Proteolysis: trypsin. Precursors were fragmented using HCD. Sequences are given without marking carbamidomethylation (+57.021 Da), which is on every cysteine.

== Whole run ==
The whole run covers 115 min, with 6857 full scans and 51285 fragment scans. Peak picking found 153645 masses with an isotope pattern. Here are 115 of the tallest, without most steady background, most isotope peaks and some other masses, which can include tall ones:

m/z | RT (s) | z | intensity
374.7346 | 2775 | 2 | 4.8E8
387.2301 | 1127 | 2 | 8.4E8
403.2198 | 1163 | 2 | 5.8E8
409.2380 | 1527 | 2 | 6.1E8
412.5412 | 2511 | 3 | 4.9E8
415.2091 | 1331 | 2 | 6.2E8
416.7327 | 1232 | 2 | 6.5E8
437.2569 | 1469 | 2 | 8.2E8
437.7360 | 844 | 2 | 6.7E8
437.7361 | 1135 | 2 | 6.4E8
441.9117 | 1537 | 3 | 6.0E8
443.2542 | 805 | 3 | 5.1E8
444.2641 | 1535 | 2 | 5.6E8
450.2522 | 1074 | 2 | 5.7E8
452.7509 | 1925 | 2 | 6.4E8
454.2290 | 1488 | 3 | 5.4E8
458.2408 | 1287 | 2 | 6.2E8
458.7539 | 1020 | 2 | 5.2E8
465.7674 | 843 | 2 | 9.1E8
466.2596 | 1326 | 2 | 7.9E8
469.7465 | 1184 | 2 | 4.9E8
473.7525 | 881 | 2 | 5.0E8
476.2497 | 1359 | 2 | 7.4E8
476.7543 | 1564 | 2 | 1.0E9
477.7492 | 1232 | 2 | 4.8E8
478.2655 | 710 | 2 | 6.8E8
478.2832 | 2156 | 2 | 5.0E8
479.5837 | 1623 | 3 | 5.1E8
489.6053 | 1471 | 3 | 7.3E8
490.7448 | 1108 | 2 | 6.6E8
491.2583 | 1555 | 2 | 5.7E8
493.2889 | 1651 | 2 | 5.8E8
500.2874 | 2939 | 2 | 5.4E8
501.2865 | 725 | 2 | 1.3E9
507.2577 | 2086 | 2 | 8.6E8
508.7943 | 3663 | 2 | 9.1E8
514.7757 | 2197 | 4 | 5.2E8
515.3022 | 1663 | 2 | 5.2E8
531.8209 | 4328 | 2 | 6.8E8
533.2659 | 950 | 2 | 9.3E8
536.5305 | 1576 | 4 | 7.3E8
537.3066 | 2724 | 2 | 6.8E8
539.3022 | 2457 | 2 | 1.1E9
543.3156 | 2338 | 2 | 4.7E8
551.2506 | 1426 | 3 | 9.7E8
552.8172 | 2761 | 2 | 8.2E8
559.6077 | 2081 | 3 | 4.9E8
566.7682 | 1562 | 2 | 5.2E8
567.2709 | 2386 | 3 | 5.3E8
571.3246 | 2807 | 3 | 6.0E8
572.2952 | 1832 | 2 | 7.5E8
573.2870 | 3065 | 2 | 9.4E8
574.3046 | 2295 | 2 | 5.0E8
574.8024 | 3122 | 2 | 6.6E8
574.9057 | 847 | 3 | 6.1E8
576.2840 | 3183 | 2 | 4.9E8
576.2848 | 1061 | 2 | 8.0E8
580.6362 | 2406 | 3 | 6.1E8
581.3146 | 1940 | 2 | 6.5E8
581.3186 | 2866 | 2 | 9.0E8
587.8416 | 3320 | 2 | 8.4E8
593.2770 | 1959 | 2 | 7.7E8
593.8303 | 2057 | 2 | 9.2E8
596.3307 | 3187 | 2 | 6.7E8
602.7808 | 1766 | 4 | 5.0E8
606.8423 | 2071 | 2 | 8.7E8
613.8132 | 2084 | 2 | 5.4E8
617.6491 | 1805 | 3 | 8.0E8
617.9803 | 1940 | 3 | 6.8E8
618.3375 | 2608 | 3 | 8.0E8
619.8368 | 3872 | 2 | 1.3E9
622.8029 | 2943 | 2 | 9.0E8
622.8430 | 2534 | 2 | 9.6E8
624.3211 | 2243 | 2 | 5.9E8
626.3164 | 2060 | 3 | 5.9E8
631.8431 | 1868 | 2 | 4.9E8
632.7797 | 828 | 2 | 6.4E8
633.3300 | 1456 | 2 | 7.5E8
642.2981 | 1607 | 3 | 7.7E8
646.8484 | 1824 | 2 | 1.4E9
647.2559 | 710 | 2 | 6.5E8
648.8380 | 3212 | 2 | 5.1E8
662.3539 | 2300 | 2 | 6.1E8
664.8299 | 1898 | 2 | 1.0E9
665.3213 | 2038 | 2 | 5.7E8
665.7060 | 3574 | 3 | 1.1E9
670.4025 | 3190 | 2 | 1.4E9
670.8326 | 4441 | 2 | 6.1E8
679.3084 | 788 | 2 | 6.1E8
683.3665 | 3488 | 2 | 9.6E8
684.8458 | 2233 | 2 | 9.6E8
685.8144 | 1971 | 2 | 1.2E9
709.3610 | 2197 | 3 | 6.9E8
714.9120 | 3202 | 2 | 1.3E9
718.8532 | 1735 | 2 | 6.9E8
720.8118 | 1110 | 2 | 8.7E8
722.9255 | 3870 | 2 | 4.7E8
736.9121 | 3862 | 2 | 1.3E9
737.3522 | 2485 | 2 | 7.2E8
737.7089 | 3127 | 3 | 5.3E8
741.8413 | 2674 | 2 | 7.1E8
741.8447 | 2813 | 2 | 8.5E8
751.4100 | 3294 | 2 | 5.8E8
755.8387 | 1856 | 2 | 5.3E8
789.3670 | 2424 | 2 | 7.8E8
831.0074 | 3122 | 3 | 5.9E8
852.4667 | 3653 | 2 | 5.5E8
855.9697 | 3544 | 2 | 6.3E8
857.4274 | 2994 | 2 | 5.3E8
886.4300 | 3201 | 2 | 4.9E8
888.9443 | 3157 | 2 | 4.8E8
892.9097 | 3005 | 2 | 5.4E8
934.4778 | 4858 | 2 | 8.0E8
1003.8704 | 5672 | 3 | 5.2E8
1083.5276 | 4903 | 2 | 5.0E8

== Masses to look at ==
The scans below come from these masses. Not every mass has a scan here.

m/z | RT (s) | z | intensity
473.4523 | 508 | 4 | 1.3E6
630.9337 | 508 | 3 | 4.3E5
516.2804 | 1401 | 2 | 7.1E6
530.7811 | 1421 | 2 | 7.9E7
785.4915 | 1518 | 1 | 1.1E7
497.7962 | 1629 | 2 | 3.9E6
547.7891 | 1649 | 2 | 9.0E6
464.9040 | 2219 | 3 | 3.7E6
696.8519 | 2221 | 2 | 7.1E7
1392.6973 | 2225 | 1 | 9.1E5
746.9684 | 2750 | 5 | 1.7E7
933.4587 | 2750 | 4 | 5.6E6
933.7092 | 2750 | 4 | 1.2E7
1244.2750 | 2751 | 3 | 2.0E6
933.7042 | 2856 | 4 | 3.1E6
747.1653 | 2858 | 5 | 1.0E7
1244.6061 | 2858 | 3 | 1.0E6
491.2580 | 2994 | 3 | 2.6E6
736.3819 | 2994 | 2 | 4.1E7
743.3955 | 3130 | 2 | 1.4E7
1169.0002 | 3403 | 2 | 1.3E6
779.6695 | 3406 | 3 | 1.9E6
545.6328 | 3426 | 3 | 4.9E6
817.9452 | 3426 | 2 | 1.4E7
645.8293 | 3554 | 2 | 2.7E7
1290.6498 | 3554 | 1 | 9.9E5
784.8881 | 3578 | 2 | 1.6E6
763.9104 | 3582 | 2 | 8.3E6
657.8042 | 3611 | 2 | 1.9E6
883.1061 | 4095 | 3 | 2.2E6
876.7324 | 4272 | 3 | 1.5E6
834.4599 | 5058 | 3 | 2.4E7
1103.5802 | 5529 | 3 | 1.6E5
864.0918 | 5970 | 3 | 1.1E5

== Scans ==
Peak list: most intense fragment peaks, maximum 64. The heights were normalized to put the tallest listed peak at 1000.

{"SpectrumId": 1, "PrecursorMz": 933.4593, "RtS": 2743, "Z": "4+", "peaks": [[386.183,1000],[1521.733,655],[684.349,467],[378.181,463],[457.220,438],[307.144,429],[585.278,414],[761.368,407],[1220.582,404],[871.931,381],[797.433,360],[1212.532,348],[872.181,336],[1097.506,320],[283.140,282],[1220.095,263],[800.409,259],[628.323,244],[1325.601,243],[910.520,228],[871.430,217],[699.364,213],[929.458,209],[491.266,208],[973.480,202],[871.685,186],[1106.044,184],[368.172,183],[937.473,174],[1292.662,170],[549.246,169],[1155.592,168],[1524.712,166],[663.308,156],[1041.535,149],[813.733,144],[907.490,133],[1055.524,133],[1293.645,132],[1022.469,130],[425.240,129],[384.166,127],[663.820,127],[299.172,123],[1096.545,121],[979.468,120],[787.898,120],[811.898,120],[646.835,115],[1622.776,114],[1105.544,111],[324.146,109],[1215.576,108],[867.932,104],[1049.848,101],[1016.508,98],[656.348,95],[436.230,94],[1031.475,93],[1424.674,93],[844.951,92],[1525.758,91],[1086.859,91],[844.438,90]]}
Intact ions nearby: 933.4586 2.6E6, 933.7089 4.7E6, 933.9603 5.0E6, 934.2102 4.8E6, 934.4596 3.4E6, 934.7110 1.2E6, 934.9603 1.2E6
Annotated peaks:
283.140 internal PGQ
299.172 internal AQV
307.144 y2
368.172 b3-H2O
378.181 y3
386.183 b3
425.240 internal PVLD
436.230 internal HAQV
457.220 b4
491.266 y4
549.246 y9^2
585.278 b5
628.323 y5
646.835 b11^2
656.348 a6
663.308 y11^2
684.349 b6
699.364 y6
761.368 y13^2
787.898 b14^2
797.433 b7
800.409 y7
811.898 y14^2
813.733 y22^3
844.438 b15^2
871.430 y31^4
871.685 y31^4 isotope
871.931 y31^4 2nd isotope
872.181 y31^4 3rd isotope
910.520 b8
937.473 y8
973.480 b18^2
1016.508 y27^3
1022.469 y18^2
1041.535 b9
1096.545 b20-H2O^2
1097.506 y9
1105.544 b20^2
1106.044 b20^2 isotope
1155.592 b10
1212.532 y10
1220.095 y22^2
1292.662 b11
1325.601 y11
1424.674 y12
1521.733 y13
1622.776 y14
Top candidate: TFHAQVIIMNHPGQISNGYTPVLDCHTAHIACK - 99%

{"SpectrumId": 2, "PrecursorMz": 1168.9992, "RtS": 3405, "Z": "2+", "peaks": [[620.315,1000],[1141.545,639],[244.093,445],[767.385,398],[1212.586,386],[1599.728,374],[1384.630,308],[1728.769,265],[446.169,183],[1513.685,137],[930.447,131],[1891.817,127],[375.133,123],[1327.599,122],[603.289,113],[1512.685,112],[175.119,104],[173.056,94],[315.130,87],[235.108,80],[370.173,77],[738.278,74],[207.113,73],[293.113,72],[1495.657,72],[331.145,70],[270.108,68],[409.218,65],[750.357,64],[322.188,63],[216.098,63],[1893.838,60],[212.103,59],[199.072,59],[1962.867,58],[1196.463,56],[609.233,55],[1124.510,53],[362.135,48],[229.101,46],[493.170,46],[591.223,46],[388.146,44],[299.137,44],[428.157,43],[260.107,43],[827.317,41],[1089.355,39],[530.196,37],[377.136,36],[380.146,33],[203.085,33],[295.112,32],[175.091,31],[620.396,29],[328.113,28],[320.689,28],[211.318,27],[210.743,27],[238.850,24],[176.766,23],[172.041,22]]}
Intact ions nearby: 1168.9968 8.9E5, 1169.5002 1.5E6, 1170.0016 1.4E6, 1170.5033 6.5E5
Annotated peaks:
173.056 b2
175.091 internal AM-CO
175.119 y1
203.085 internal AM
207.113 internal AY-CO
212.103 internal PN
216.098 a3
235.108 internal AY
244.093 b3
260.107 internal GAM
293.113 internal YE
299.137 internal PNS
322.188 y2
331.145 internal GAMA
362.135 internal YES-H2O
375.133 b4
380.146 internal YES
388.146 internal SQGD
409.218 y3
428.157 b5-H2O
446.169 b5
591.223 b6-H2O
603.289 y5-NH3
609.233 b6
620.315 y5
738.278 b7
750.357 y6-NH3
767.385 y6
930.447 y7
1124.510 y9-NH3
1141.545 y9
1196.463 b12
1212.586 y10
1327.599 y11
1384.630 y12
1495.657 y13-NH3
1512.685 y13
1513.685 y13 isotope
1599.728 y14
1728.769 y15
1891.817 y16
1962.867 y17
Top candidate: DGAMAYESQGDAPNYFPNSFR - 99%

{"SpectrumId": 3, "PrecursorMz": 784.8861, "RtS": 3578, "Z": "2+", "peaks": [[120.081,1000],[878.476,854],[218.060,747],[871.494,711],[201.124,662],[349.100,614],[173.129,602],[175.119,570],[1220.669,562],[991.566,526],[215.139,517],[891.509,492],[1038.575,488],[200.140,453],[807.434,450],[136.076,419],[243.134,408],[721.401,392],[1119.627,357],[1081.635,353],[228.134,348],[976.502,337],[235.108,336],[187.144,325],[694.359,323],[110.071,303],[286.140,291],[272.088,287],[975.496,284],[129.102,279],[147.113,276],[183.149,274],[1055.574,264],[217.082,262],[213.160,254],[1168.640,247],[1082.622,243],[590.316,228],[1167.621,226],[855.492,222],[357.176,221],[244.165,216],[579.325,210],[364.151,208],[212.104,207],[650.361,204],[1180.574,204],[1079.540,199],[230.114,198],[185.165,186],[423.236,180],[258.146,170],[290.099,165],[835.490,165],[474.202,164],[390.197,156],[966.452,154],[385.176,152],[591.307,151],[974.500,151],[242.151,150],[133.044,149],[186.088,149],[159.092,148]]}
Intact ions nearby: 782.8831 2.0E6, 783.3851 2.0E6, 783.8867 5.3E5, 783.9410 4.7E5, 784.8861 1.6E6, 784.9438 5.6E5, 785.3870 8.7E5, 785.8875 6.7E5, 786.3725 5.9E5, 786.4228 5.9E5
Annotated peaks:
133.044 a1
136.076 immonium Y
175.119 y1
218.060 b2
349.100 b3
694.359 y5
807.434 y6
878.476 y7
991.566 y8
1119.627 y9
1220.669 y10
Top candidate: CGMTQLALNYIER - 99%

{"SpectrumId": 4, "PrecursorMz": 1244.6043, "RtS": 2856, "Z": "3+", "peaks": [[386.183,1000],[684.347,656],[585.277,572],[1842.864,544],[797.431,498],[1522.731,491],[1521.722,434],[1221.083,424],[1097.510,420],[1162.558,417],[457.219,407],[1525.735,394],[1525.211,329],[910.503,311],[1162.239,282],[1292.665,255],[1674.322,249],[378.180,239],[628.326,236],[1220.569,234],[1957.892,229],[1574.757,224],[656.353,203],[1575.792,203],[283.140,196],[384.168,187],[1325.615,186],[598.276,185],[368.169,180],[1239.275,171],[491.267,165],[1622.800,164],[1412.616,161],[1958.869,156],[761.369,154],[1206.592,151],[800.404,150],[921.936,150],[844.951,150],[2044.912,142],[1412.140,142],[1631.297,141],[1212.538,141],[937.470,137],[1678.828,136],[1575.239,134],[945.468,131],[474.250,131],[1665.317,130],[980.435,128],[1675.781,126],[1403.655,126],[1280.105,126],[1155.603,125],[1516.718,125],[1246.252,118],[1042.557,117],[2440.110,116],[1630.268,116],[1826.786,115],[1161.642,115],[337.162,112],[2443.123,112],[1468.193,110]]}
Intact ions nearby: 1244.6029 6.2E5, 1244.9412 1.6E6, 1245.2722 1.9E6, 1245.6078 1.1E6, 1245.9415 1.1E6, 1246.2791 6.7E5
Against scan 1, the neutral mass is about 0.98 Da heavier. Shared peaks include scan 1's y7, y8, y9, y10, y11, y13, y13^2 and y14. Moved by the same mass, divided by the ion's charge: scan 1's y22^2 to 1220.569.
Annotated peaks:
283.140 internal PGQ
337.162 internal HAQ
368.169 b3-H2O
378.180 y3
386.183 b3
457.219 b4
491.267 y4
585.277 b5
628.326 y5
656.353 a6
684.347 b6
761.369 y13^2
797.431 b7
800.404 y7
910.503 b8
921.936 y16^2
937.470 y8
945.468 b17^2
1097.510 y9
1155.603 b10
1212.538 y10
1220.569 y22^2
1280.105 y23-H2O^2
1292.665 b11
1325.615 y11
1468.193 y26^2
1521.722 y13
1522.731 y13 isotope
1622.800 y14
1665.317 y30-NH3^2
1842.864 y16
1957.892 y17
2044.912 y18
2440.110 y22
Top candidate: TFHAQVIIMNHPGQISN[+0.9840]GYTPVLDCHTAHIACK - 98%

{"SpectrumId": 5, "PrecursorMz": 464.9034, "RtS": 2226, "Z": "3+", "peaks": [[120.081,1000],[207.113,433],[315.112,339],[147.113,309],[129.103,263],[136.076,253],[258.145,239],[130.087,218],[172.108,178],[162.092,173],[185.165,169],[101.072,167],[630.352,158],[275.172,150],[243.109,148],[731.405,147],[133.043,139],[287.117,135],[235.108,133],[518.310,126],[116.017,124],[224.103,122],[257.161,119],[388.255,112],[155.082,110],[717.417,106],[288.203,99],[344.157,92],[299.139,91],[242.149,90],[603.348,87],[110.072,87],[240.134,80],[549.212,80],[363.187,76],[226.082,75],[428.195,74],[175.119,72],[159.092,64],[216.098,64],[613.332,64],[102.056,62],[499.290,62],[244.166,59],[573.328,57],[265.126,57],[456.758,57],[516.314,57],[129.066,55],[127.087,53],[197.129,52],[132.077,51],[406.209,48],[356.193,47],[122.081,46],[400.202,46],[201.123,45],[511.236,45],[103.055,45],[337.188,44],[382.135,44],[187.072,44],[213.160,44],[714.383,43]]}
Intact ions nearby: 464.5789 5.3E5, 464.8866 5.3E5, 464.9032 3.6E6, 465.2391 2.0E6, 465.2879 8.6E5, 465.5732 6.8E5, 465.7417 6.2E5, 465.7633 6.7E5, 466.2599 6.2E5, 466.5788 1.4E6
Annotated peaks:
101.072 immonium Q
120.081 immonium F
127.087 internal PG-CO
129.103 y1-H2O
130.087 y1-NH3
133.043 immonium C(cam)
147.113 y1
155.082 internal PG
207.113 a2
216.098 internal TN
235.108 b2
242.149 internal QI
243.109 internal NQ
257.161 y2-H2O
258.145 y2-NH3
275.172 y2
315.112 internal PGC
344.157 internal TNQ
356.193 internal NQI
388.255 y3
428.195 internal PGCL
499.290 y4-NH3
516.314 y4
549.212 b5
613.332 y5-NH3
630.352 y5
714.383 y6-NH3
731.405 y6
Top candidate: FSPGCLTNQIQK - 99%

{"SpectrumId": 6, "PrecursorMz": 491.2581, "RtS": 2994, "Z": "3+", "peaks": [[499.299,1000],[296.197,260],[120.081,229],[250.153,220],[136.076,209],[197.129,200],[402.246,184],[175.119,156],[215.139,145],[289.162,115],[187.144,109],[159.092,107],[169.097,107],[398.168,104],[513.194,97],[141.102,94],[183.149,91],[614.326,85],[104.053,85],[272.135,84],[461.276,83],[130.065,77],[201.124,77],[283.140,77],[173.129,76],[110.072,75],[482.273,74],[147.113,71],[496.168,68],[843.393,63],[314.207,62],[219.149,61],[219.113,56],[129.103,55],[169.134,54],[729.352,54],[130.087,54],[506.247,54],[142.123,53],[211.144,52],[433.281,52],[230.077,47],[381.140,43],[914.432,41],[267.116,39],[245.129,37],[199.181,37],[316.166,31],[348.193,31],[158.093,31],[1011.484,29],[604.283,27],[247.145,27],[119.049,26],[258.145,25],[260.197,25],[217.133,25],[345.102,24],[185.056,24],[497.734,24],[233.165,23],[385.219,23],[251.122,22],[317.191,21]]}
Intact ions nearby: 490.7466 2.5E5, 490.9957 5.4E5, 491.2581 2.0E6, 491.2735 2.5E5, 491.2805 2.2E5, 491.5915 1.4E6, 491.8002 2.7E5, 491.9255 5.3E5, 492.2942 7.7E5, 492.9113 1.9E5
Annotated peaks:
120.081 immonium F
141.102 internal PA-CO
158.093 y1-NH3
169.097 internal PA
173.129 internal TV-CO
175.119 y1
183.149 internal PL-CO
187.144 a2
197.129 b2-H2O
201.124 internal TV
211.144 internal PL
215.139 b2
217.133 internal FP-CO
219.149 internal VF-CO
230.077 internal ND
245.129 internal FP
247.145 internal VF
250.153 y4^2
272.135 y2-NH3
283.140 internal PAN
289.162 y2
296.197 b3-H2O
314.207 b3
316.166 internal FPA
345.102 internal NDD
348.193 internal TVF
385.219 y3-NH3
398.168 internal PAND
402.246 y3
433.281 a4
461.276 b4
482.273 y4-NH3
497.734 y9-NH3^2
499.299 y4
506.247 y9^2
513.194 internal PANDD
614.326 y5
729.352 y6
843.393 y7
914.432 y8
1011.484 y9
Top candidate: ITVFPANDDPLNR - 99%

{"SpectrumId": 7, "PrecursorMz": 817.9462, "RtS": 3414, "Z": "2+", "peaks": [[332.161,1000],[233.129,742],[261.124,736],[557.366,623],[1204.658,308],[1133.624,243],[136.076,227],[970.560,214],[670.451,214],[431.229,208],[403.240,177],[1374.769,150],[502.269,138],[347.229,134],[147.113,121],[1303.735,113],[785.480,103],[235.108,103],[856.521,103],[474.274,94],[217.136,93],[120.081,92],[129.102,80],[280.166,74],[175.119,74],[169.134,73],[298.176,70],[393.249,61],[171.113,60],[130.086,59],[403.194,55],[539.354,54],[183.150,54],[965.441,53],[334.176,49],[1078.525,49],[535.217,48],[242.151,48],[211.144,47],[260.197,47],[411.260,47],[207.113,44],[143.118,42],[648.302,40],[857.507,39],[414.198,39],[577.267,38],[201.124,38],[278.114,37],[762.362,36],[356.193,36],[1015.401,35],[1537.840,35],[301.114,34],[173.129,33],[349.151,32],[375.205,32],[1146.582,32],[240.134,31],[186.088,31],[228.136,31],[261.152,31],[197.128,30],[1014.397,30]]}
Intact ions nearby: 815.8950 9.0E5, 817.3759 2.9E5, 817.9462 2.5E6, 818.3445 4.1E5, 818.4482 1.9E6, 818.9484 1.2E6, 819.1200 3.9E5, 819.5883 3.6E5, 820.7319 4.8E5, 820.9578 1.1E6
Annotated peaks:
129.102 y1-H2O
130.086 y1-NH3
136.076 immonium Y
143.118 internal AV-CO
147.113 y1
171.113 internal AV
173.129 internal LS-CO
183.150 internal LP-CO
186.088 internal NA
201.124 internal LS
207.113 internal YA-CO
211.144 internal LP
233.129 a2
235.108 internal YA
242.151 internal AVA
260.197 y2
261.124 b2
278.114 internal YN
280.166 internal PLS-H2O
298.176 internal PLS
301.114 internal NAD
332.161 b3
334.176 internal YAV
347.229 y3
349.151 internal AYN
393.249 y7^2
411.260 internal LPLS
414.198 internal NADL
431.229 b4
474.274 a5
502.269 b5
539.354 y5-H2O
557.366 y5
670.451 y6
785.480 y7
856.521 y8
965.441 b9
970.560 y9
1078.525 b10
1133.624 y10
1204.658 y11
1303.735 y12
1374.769 y13
1537.840 y14
Top candidate: PYAVAYNADLPLSIK - 99%

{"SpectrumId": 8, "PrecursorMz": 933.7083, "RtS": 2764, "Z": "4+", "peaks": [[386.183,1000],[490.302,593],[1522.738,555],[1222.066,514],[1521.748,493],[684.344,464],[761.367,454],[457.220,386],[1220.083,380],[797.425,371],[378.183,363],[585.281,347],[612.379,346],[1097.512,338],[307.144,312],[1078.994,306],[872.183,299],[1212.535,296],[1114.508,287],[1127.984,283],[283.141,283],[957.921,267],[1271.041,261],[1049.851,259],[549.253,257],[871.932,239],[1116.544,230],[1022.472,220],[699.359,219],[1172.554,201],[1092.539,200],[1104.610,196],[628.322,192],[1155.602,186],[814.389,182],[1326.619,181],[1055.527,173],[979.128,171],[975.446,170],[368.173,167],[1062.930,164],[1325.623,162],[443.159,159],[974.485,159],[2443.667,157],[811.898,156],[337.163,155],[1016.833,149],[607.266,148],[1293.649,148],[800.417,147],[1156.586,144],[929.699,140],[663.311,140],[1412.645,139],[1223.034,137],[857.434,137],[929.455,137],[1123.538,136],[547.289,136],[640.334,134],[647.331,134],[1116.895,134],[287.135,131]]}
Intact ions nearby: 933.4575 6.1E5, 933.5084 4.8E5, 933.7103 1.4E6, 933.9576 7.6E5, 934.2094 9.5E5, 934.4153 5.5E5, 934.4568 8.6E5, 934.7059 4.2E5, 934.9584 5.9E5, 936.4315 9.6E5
Same neutral mass as scan 4, in a different charge state, but 2 min earlier. A modification may sit on another residue here, which would move the fragments between the two sites. Shared peaks include scan 4's y3, y5, y7, y9, y10, y11, y13 and y13^2.
Annotated peaks:
283.141 internal PGQ
307.144 y2
337.163 internal HAQ
368.173 b3-H2O
378.183 y3
386.183 b3
457.220 b4
549.253 y9^2
585.281 b5
628.322 y5
647.331 b11^2
663.311 y11^2
684.344 b6
699.359 y6
761.367 y13^2
797.425 b7
800.417 y7
811.898 y14^2
929.455 p-NH3^4
929.699 p-NH3^4 isotope
979.128 y26^3
1016.833 y27^3
1022.472 y18^2
1049.851 y28^3
1055.527 b19^2
1078.994 y19^2
1092.539 y29^3
1097.512 y9
1156.586 b10
1212.535 y10
1220.083 y22^2
1293.649 b11
1325.623 y11
1326.619 y11 isotope
1521.748 y13
1522.738 y13 isotope
Top candidate: TFHAQVIIMN[+0.9840]HPGQISNGYTPVLDCHTAHIACK - 90%

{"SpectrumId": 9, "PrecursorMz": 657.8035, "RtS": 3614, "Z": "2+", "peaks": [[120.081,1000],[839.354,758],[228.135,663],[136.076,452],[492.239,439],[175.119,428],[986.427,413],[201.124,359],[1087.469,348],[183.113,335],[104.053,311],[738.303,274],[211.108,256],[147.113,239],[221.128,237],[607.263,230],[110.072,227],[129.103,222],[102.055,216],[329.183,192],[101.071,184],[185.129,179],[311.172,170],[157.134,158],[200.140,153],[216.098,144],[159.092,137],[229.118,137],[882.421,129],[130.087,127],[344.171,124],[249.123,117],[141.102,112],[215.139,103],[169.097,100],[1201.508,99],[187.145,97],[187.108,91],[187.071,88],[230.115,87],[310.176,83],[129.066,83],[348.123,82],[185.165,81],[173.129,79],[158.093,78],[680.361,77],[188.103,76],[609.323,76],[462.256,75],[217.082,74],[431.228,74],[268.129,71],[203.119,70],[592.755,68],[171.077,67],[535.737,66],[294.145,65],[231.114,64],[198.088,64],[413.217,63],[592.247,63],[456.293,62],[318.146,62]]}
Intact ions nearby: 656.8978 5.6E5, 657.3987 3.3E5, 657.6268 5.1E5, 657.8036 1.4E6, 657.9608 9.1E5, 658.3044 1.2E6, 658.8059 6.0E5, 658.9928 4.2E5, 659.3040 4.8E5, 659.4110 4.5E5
Annotated peaks:
104.053 immonium M
120.081 immonium F
158.093 y1-NH3
159.092 immonium W
175.119 y1
188.103 internal NT-CO
198.088 internal NT-H2O
200.140 a2
211.108 b2-NH3
216.098 internal NT
221.128 internal TF-CO
228.135 b2
231.114 internal TF-H2O
249.123 internal TF
311.172 b3-H2O
329.183 b3
344.171 y2-NH3
348.123 internal TMD
492.239 y3
592.247 y9-H2O^2
592.755 y9-NH3^2
607.263 y4
738.303 y5
839.354 y6
986.427 y7
1087.469 y8
1201.508 y9
Top candidate: LNTFTMDMWR - 99%
Further peaks fit a co-eluting peptide: DLANQTGEEMSDAFESVK (3+), giving y1 147.113, b2 229.118, y4 462.256, y5 609.323, y6 680.361, y8 882.421

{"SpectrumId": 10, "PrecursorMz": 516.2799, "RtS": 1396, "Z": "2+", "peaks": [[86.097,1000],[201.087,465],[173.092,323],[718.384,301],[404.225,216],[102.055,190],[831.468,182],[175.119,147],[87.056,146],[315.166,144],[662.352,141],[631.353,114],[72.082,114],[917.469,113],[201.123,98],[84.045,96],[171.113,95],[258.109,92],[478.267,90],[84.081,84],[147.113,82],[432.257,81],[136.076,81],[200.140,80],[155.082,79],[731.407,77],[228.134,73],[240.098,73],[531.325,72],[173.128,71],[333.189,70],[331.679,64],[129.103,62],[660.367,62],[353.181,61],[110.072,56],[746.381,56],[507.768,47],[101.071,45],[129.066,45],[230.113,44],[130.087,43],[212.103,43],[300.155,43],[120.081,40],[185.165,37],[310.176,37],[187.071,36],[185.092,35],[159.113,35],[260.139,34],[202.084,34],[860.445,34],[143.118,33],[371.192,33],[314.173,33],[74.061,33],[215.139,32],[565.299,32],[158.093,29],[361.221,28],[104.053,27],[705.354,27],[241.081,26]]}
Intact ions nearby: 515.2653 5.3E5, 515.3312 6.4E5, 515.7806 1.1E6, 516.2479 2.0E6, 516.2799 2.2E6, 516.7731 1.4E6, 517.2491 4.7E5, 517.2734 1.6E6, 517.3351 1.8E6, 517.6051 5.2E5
Annotated peaks:
84.045 immonium E-H2O
86.097 immonium L/I
87.056 immonium N
102.055 immonium E
158.093 y1-NH3
173.092 a2
173.128 internal LS-CO
175.119 y1
200.140 internal NI-CO
201.087 b2
201.123 internal LS
202.084 internal SN
212.103 internal ASA-H2O
228.134 internal NI
230.113 internal ASA
314.173 b3
315.166 internal LSN
333.189 y3
404.225 y4
507.768 p-NH3^2
631.353 y6
718.384 y7
831.468 y8
Top candidate: AELSNIASAR - 99%

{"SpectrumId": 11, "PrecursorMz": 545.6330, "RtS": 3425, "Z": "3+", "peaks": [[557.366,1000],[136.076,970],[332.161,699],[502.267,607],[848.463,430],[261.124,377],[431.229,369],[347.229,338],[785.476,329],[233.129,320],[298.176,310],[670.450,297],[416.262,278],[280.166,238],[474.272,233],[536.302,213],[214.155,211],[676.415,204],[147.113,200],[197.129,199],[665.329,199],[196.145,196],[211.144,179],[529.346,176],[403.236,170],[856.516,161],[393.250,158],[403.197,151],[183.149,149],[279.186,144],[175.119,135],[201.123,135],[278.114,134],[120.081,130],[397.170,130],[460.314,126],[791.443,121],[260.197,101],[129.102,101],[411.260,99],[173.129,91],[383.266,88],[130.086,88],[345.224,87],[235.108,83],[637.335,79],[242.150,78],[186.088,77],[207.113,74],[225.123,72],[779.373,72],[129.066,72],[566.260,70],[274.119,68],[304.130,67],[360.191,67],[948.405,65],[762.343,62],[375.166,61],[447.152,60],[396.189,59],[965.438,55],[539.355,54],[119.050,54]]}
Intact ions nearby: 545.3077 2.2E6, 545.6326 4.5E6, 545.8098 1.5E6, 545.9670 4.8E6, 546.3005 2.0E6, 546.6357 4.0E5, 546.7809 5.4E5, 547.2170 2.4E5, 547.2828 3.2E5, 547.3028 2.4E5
Same neutral mass as scan 7, at another charge and at about the same time. Recurring here: that scan's b9, y1, y2, y3, y5, y6, y7 and y8.
Annotated peaks:
129.102 y1-H2O
130.086 y1-NH3
136.076 immonium Y
147.113 y1
173.129 internal LS-CO
183.149 internal LP-CO
186.088 internal NA
201.123 internal LS
207.113 internal YA-CO
211.144 internal LP
233.129 a2
235.108 internal YA
242.150 internal AVA
260.197 y2
261.124 b2
278.114 internal YN
279.186 y5^2
280.166 internal PLS-H2O
298.176 internal PLS
332.161 b3
347.229 y3
403.236 a4
411.260 internal LPLS
431.229 b4
460.314 y4
474.272 a5
502.267 b5
539.355 y5-H2O
557.366 y5
637.335 a6
665.329 b6
670.450 y6
762.343 b7-NH3
779.373 b7
785.476 y7
856.516 y8
948.405 b9-NH3
965.438 b9
Top candidate: PYAVAYNADLPLSIK - 99%

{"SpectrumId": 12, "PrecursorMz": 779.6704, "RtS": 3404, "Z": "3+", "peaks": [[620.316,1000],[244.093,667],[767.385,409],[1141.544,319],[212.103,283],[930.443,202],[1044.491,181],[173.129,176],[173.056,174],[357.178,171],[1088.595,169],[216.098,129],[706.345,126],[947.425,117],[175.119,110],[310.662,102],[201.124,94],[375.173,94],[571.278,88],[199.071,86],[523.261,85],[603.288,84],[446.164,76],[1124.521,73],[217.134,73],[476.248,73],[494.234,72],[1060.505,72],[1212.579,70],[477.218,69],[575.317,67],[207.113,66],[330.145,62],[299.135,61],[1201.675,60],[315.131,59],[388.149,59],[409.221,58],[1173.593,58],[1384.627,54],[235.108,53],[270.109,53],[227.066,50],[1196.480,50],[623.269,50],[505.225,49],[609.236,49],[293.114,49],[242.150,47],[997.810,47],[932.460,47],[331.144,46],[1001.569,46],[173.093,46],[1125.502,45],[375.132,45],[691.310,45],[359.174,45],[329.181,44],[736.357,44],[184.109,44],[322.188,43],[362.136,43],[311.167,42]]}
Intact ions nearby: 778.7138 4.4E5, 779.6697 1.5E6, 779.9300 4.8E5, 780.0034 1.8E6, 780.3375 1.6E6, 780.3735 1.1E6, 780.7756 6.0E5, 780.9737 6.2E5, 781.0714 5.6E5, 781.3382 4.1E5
Same neutral mass as scan 2, in a different charge state and at about the same time. Recurring here: scan 2's y2, y3, y5, y6, y7, y9, y10 and y12.
Annotated peaks:
173.056 b2
175.119 y1
184.109 internal PN-CO
207.113 internal AY-CO
212.103 internal PN
216.098 a3
235.108 internal AY
244.093 b3
293.114 internal YE
299.135 internal PNS
310.662 y5^2
322.188 y2
331.144 internal GAMA
359.174 internal FPN
375.132 b4
388.149 internal SQGD
409.221 y3
523.261 y4
571.278 y9^2
603.288 y5-NH3
609.236 b6
620.316 y5
767.385 y6
930.443 y7
1044.491 y8
1124.521 y9-NH3
1141.544 y9
1212.579 y10
1384.627 y12
Top candidate: DGAMAYESQGDAPNYFPNSFR - 99%

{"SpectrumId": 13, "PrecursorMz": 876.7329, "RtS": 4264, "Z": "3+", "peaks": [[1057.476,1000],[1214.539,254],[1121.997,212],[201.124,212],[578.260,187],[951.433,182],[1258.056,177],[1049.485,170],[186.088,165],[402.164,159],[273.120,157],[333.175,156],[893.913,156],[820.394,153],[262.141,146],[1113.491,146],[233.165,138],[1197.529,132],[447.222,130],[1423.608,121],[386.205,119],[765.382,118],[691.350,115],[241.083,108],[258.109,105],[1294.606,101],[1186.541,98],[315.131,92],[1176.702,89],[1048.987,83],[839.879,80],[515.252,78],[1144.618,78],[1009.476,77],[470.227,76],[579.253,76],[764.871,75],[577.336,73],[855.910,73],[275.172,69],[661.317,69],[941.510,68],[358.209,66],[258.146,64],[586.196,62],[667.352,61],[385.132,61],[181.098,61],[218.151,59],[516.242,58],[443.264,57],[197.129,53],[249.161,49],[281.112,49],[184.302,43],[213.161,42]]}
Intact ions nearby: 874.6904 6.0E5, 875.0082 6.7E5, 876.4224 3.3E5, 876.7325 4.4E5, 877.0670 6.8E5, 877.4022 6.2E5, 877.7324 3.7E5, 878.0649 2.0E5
Annotated peaks:
186.088 internal GQ
201.124 b2
258.109 internal QE
258.146 b3
262.141 y2
273.120 internal SGQ
315.131 internal GQE
333.175 y3
358.209 a4
386.205 b4
402.164 internal SGQE
447.222 y4
515.252 b5
578.260 y5
691.350 y6
764.871 y12^2
820.394 y7
893.913 y14^2
951.433 y15^2
1057.476 y17^2
1113.491 y18-NH3^2
1121.997 y18^2
1214.539 y20^2
1258.056 y21^2
Top candidate: ISGQEPDDEEYREFLELMNADK - 99%

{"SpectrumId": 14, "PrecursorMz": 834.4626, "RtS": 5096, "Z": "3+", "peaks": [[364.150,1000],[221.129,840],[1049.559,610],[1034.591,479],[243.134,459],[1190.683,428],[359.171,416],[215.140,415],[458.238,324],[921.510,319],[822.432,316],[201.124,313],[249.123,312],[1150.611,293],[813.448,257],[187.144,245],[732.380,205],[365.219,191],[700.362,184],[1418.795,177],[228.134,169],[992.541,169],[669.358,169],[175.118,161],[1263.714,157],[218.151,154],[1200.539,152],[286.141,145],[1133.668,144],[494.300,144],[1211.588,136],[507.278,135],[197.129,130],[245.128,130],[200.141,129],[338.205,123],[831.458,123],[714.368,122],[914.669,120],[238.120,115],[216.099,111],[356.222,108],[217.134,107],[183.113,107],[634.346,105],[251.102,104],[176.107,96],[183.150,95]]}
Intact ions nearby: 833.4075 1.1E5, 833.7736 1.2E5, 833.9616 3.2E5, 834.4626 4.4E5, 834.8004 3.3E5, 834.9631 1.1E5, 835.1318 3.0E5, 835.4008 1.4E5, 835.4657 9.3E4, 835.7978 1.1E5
Annotated peaks:
200.141 y2-H2O
201.124 y2-NH3
215.140 a2
216.099 internal TGG
218.151 y2
228.134 internal GGI
243.134 b2
338.205 b3-H2O
356.222 b3
359.171 internal PFN
458.238 internal PFNV
494.300 y4
714.368 b6
813.448 b7
822.432 y7
992.541 y9
1049.559 y10
1150.611 y11
1263.714 y12
Top candidate: EILPFNVPGTVALTGGINVDYLAK - 90%

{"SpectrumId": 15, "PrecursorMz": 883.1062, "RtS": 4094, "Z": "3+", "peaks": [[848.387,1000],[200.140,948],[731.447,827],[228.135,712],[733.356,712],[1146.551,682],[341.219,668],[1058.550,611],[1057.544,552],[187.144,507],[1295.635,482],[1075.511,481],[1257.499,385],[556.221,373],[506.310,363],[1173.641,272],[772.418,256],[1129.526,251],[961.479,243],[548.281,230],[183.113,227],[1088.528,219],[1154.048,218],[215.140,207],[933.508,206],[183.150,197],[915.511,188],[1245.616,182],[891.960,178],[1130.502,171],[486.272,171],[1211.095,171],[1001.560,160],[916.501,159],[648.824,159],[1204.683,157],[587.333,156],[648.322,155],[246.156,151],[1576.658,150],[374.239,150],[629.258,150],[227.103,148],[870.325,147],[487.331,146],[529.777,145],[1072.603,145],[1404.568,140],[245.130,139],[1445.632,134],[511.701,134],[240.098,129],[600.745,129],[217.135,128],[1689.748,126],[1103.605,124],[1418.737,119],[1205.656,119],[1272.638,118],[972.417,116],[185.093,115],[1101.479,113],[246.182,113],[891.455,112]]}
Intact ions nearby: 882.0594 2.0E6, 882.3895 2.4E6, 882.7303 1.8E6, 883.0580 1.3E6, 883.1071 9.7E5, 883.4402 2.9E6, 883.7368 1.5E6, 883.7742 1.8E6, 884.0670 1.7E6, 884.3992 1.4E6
Annotated peaks:
200.140 a2
228.135 b2
246.182 y2
341.219 b3
374.239 y3
486.272 internal PFLQ
487.331 y4
731.447 y6
848.387 b8-H2O
891.455 y16^2
891.960 y16^2 isotope
933.508 y8
1088.528 y20^2
1103.605 y10
1154.048 y21^2
1418.737 y13
Top candidate: NLLMSGYSPEHDVTGISDPFLQVK - 90%

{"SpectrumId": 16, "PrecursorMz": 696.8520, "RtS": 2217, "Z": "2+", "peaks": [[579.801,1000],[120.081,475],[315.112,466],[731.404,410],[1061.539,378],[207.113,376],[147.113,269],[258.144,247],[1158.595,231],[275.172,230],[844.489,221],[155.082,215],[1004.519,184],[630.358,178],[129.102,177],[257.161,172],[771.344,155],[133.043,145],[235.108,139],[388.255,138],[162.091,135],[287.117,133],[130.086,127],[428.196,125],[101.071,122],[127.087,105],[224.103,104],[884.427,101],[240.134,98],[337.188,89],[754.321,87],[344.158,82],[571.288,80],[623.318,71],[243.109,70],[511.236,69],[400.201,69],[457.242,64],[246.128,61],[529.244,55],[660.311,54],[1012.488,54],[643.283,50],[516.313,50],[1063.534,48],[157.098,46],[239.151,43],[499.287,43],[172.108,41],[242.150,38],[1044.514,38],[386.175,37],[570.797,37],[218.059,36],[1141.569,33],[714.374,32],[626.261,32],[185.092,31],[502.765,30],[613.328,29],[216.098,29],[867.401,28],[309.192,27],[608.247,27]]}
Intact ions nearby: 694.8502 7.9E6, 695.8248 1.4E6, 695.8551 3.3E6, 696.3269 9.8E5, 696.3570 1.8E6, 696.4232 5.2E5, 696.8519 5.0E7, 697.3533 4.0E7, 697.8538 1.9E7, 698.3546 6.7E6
The same neutral mass as scan 5, in a different charge state and at about the same time. Recurring here: scan 5's b2, y1, y2, y3, y4, y5 and y6.
Annotated peaks:
101.071 immonium Q
120.081 immonium F
127.087 internal PG-CO
129.102 y1-H2O
130.086 y1-NH3
133.043 immonium C(cam)
147.113 y1
155.082 internal PG
157.098 internal SP-CO
185.092 internal SP
207.113 a2
216.098 internal TN
218.059 internal GC
235.108 b2
242.150 internal QI
243.109 internal NQ
257.161 y2-H2O
258.144 y2-NH3
275.172 y2
315.112 internal PGC
344.158 internal TNQ
388.255 y3
428.196 internal PGCL
457.242 internal LTNQ
499.287 y4-NH3
502.765 y8^2
516.313 y4
529.244 internal PGCLT
570.797 y10-H2O^2
571.288 y10-NH3^2
579.801 y10^2
613.328 y5-NH3
623.318 y11^2
630.358 y5
643.283 internal PGCLTN
714.374 y6-NH3
731.404 y6
844.489 y7
1004.519 y8
1044.514 y9-NH3
1061.539 y9
1141.569 y10-NH3
1158.595 y10
Top candidate: FSPGCLTNQIQK - 99%

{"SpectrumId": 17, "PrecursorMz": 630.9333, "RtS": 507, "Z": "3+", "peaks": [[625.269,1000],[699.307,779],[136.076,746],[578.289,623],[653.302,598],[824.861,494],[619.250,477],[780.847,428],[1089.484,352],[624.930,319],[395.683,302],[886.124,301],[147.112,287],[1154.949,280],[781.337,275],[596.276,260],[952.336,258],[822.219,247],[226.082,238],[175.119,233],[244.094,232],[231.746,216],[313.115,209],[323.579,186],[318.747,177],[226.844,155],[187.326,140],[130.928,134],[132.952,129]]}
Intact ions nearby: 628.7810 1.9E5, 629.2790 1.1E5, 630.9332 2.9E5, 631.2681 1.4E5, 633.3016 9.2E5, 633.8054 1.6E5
Annotated peaks:
136.076 immonium Y
175.119 y1
226.082 b2-H2O
244.094 b2
313.115 b3-H2O
395.683 y7^2
596.276 y5
624.930 p-H2O^3
653.302 y6
699.307 y14^2
780.847 y15^2
1089.484 y10
Top candidate: QDSYGGGHQGNHGNSYGR - 90%

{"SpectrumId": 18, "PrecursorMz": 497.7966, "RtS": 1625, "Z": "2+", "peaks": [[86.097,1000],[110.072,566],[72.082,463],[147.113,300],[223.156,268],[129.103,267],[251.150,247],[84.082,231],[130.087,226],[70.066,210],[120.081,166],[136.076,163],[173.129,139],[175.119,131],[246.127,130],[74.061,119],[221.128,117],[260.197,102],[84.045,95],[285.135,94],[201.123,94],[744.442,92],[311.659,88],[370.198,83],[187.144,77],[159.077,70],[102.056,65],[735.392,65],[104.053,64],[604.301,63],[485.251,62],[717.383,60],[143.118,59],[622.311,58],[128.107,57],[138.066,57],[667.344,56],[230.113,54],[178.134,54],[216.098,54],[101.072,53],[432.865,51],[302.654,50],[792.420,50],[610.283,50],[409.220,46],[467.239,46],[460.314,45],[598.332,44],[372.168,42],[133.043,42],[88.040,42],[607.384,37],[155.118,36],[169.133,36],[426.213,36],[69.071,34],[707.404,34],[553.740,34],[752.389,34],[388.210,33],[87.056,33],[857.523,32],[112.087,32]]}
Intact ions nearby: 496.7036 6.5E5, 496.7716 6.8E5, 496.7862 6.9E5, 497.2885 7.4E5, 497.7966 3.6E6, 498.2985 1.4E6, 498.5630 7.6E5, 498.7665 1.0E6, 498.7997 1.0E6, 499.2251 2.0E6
Annotated peaks:
84.082 immonium K-NH3
86.097 immonium L/I
110.072 immonium H
120.081 immonium F
129.103 y1-H2O
130.087 y1-NH3
147.113 y1
173.129 internal SI-CO
201.123 internal SI
223.156 a2
251.150 b2
260.197 y2
285.135 internal HF
302.654 b5-H2O^2
311.659 b5^2
370.198 b3-H2O
372.168 internal HFS
388.210 b3
460.314 y4
485.251 internal LHFS
604.301 b5-H2O
607.384 y5
622.311 b5
707.404 a6
717.383 b6-H2O
735.392 b6
744.442 y6
857.523 y7
Top candidate: HLHFSIIK - 99%

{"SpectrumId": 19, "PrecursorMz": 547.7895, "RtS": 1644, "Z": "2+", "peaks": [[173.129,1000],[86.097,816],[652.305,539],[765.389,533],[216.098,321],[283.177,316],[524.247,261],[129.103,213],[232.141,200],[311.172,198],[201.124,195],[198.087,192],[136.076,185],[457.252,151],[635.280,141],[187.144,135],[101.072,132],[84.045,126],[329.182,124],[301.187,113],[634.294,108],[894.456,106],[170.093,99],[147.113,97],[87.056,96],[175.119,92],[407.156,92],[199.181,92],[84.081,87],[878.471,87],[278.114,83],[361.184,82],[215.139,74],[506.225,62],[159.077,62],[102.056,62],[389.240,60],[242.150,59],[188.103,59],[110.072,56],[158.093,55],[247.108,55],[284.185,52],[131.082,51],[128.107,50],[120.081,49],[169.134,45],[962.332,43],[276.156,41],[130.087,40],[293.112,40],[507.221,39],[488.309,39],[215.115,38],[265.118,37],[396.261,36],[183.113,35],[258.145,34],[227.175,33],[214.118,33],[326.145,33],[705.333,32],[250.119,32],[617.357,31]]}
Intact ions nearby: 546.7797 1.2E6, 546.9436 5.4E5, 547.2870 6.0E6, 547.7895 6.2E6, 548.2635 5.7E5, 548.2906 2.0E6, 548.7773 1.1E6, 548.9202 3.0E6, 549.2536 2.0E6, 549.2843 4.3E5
Annotated peaks:
84.045 immonium E-H2O
84.081 immonium K-NH3
86.097 immonium L/I
87.056 immonium N
102.056 immonium E
129.103 y1-H2O
130.087 y1-NH3
136.076 immonium Y
147.113 y1
173.129 a2
183.113 b2-H2O
201.124 b2
258.145 y2-H2O
276.156 y2
389.240 y3
407.156 internal NYE
488.309 y4
506.225 internal VNYE
617.357 y5
894.456 y7
Top candidate: TVNYEVIEK - 95%
Further peaks fit a co-eluting peptide: GGTLIQYEGR (2+), giving y1 175.119, b3 216.098, y2 232.141, b4 329.182, y3 361.184, y4 524.247, y5 652.305, y6 765.389, y7 878.471

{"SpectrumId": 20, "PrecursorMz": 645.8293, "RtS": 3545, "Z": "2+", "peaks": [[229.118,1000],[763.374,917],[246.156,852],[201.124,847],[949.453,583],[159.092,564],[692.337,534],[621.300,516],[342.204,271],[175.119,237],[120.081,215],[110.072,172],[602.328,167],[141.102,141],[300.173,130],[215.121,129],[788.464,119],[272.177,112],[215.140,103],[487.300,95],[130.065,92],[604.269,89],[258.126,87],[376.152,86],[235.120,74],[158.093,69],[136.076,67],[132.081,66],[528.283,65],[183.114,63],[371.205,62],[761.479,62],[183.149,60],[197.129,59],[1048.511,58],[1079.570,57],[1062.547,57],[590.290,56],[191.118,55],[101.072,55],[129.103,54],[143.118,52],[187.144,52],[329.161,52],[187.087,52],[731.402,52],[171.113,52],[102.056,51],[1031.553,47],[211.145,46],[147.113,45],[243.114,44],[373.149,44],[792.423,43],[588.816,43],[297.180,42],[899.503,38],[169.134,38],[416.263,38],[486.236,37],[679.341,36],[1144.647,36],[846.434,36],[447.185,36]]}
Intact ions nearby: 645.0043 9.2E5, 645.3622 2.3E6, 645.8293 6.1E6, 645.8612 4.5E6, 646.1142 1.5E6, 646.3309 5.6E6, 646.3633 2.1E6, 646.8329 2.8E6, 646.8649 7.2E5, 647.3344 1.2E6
Annotated peaks:
136.076 immonium Y
158.093 y1-NH3
159.092 immonium W
175.119 y1
201.124 a2
229.118 b2
246.156 y2
258.126 internal WA
272.177 internal LW-CO
300.173 internal LW
329.161 internal WAA
342.204 b3
376.152 internal PYD
447.185 internal APYD
528.283 b4
604.269 y5-NH3
621.300 y5
692.337 y6
763.374 y7
949.453 y8
1062.547 y9
Top candidate: DLLWAAPYDAR - 99%
Further peaks fit a co-eluting peptide: ELIDHPLVIATPHLGASTIDAQLR (4+), giving y3 416.263, y4 487.300, y5 602.328, y10 1031.553

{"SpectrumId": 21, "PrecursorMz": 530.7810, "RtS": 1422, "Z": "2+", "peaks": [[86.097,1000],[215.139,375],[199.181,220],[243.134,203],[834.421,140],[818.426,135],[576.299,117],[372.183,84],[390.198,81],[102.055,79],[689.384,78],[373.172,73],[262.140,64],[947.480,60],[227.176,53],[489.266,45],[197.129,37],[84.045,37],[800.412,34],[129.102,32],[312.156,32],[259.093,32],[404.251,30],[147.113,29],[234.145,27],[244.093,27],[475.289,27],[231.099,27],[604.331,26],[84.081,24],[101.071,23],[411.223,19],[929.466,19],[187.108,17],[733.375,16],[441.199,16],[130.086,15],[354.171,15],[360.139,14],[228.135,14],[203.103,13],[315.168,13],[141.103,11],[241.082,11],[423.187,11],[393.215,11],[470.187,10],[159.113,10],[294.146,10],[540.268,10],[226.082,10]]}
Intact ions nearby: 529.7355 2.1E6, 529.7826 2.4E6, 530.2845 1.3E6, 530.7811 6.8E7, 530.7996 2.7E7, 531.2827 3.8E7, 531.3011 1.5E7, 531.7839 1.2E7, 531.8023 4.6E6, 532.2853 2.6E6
Annotated peaks:
84.045 immonium E-H2O
84.081 immonium K-NH3
86.097 immonium L/I
101.071 immonium Q
102.055 immonium E
129.102 y1-H2O
130.086 y1-NH3
147.113 y1
159.113 internal SV-CO
187.108 internal SV
215.139 a2
228.135 internal VQ
231.099 internal EE-CO
241.082 internal EE-H2O
243.134 b2
244.093 internal QD
259.093 internal EE
262.140 y2
315.168 internal SVQ
373.172 y3-NH3
390.198 y3
489.266 y4
576.299 y5
689.384 y6
800.412 y7-H2O
818.426 y7
929.466 y8-H2O
Top candidate: LEELSVQDK - 99%
Further peaks fit a co-eluting peptide: IITEEAGLSK (2+), giving b2 227.176, y2 234.145, y4 404.251, y5 475.289, y6 604.331, y7 733.375, y8 834.421

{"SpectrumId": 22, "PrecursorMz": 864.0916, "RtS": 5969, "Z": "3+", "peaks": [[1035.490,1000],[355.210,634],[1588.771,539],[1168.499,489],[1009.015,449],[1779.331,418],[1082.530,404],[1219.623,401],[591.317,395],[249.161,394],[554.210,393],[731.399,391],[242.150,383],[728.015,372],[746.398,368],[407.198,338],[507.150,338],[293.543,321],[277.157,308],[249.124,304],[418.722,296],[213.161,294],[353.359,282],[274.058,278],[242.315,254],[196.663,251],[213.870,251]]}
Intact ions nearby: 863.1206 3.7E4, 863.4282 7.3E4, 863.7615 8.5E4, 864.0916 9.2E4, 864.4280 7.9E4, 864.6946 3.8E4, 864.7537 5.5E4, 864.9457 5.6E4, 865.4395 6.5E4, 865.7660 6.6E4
Annotated peaks:
242.150 internal AIG
249.161 a2
277.157 b2
407.198 y3
591.317 b5
1035.490 y9
1219.623 y11
Top candidate: YLNSILGDNMTFAIGNVMNIMEK at M+2 - 45%; else YLNSILGDN[+0.9840]MTFAIGNVMNIMEK at M+1 - 15%; else something unlisted - 40%
The 1 Da shift has two readings: isotope or deamidation.

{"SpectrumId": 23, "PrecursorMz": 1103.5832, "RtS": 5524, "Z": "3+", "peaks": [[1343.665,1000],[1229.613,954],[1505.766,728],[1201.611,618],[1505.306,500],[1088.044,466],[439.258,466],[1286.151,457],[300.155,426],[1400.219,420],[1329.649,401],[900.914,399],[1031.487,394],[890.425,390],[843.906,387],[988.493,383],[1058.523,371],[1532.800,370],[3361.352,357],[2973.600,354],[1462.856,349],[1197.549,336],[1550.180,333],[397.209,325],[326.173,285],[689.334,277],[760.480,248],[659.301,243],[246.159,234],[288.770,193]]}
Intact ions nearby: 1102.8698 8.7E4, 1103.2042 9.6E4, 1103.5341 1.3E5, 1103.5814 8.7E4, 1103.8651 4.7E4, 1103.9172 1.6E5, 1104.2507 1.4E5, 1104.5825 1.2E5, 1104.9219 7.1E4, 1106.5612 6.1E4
Annotated peaks:
300.155 b3
326.173 internal IDP
397.209 b4
439.258 internal IDPI
890.425 y8
900.914 y16^2
1201.611 b22-NH3^2
1229.613 y22^2
1286.151 y23^2
1343.665 y24^2
1400.219 y25^2
1505.306 y27^2
Top candidate: AIDPIIDLGNLLFIDREPIQGDASEGLEER - 90%

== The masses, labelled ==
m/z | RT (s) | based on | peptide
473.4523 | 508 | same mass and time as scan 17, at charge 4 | QDSYGGGHQGNHGNSYGR
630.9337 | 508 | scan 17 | QDSYGGGHQGNHGNSYGR
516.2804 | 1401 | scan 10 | AELSNIASAR
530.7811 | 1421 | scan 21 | LEELSVQDK
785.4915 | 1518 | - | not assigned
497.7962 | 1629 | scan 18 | HLHFSIIK
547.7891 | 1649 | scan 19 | TVNYEVIEK
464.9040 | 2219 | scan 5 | FSPGCLTNQIQK
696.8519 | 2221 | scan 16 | FSPGCLTNQIQK
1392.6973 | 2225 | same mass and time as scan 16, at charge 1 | FSPGCLTNQIQK
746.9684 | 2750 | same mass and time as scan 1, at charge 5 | TFHAQVIIMNHPGQISNGYTPVLDCHTAHIACK
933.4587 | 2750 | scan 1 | TFHAQVIIMNHPGQISNGYTPVLDCHTAHIACK
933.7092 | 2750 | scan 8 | TFHAQVIIMN[+0.9840]HPGQISNGYTPVLDCHTAHIACK
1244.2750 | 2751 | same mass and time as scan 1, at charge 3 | TFHAQVIIMNHPGQISNGYTPVLDCHTAHIACK
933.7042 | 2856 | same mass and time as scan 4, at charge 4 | TFHAQVIIMNHPGQISN[+0.9840]GYTPVLDCHTAHIACK
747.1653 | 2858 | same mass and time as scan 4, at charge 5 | TFHAQVIIMNHPGQISN[+0.9840]GYTPVLDCHTAHIACK
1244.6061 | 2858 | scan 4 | TFHAQVIIMNHPGQISN[+0.9840]GYTPVLDCHTAHIACK
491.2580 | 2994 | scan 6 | ITVFPANDDPLNR
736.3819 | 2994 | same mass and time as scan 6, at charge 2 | ITVFPANDDPLNR
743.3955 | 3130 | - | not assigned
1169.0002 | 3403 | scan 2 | DGAMAYESQGDAPNYFPNSFR
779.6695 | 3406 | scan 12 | DGAMAYESQGDAPNYFPNSFR
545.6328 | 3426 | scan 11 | PYAVAYNADLPLSIK
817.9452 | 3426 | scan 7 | PYAVAYNADLPLSIK
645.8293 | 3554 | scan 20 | DLLWAAPYDAR
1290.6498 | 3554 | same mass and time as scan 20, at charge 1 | DLLWAAPYDAR
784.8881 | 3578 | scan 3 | CGMTQLALNYIER
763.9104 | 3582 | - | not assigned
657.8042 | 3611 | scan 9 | LNTFTMDMWR
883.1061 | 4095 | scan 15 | NLLMSGYSPEHDVTGISDPFLQVK
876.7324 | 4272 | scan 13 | ISGQEPDDEEYREFLELMNADK
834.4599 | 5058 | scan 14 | EILPFNVPGTVALTGGINVDYLAK
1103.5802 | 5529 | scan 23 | AIDPIIDLGNLLFIDREPIQGDASEGLEER
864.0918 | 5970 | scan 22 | YLNSILGDNMTFAIGNVMNIMEK at M+2 (only a guess)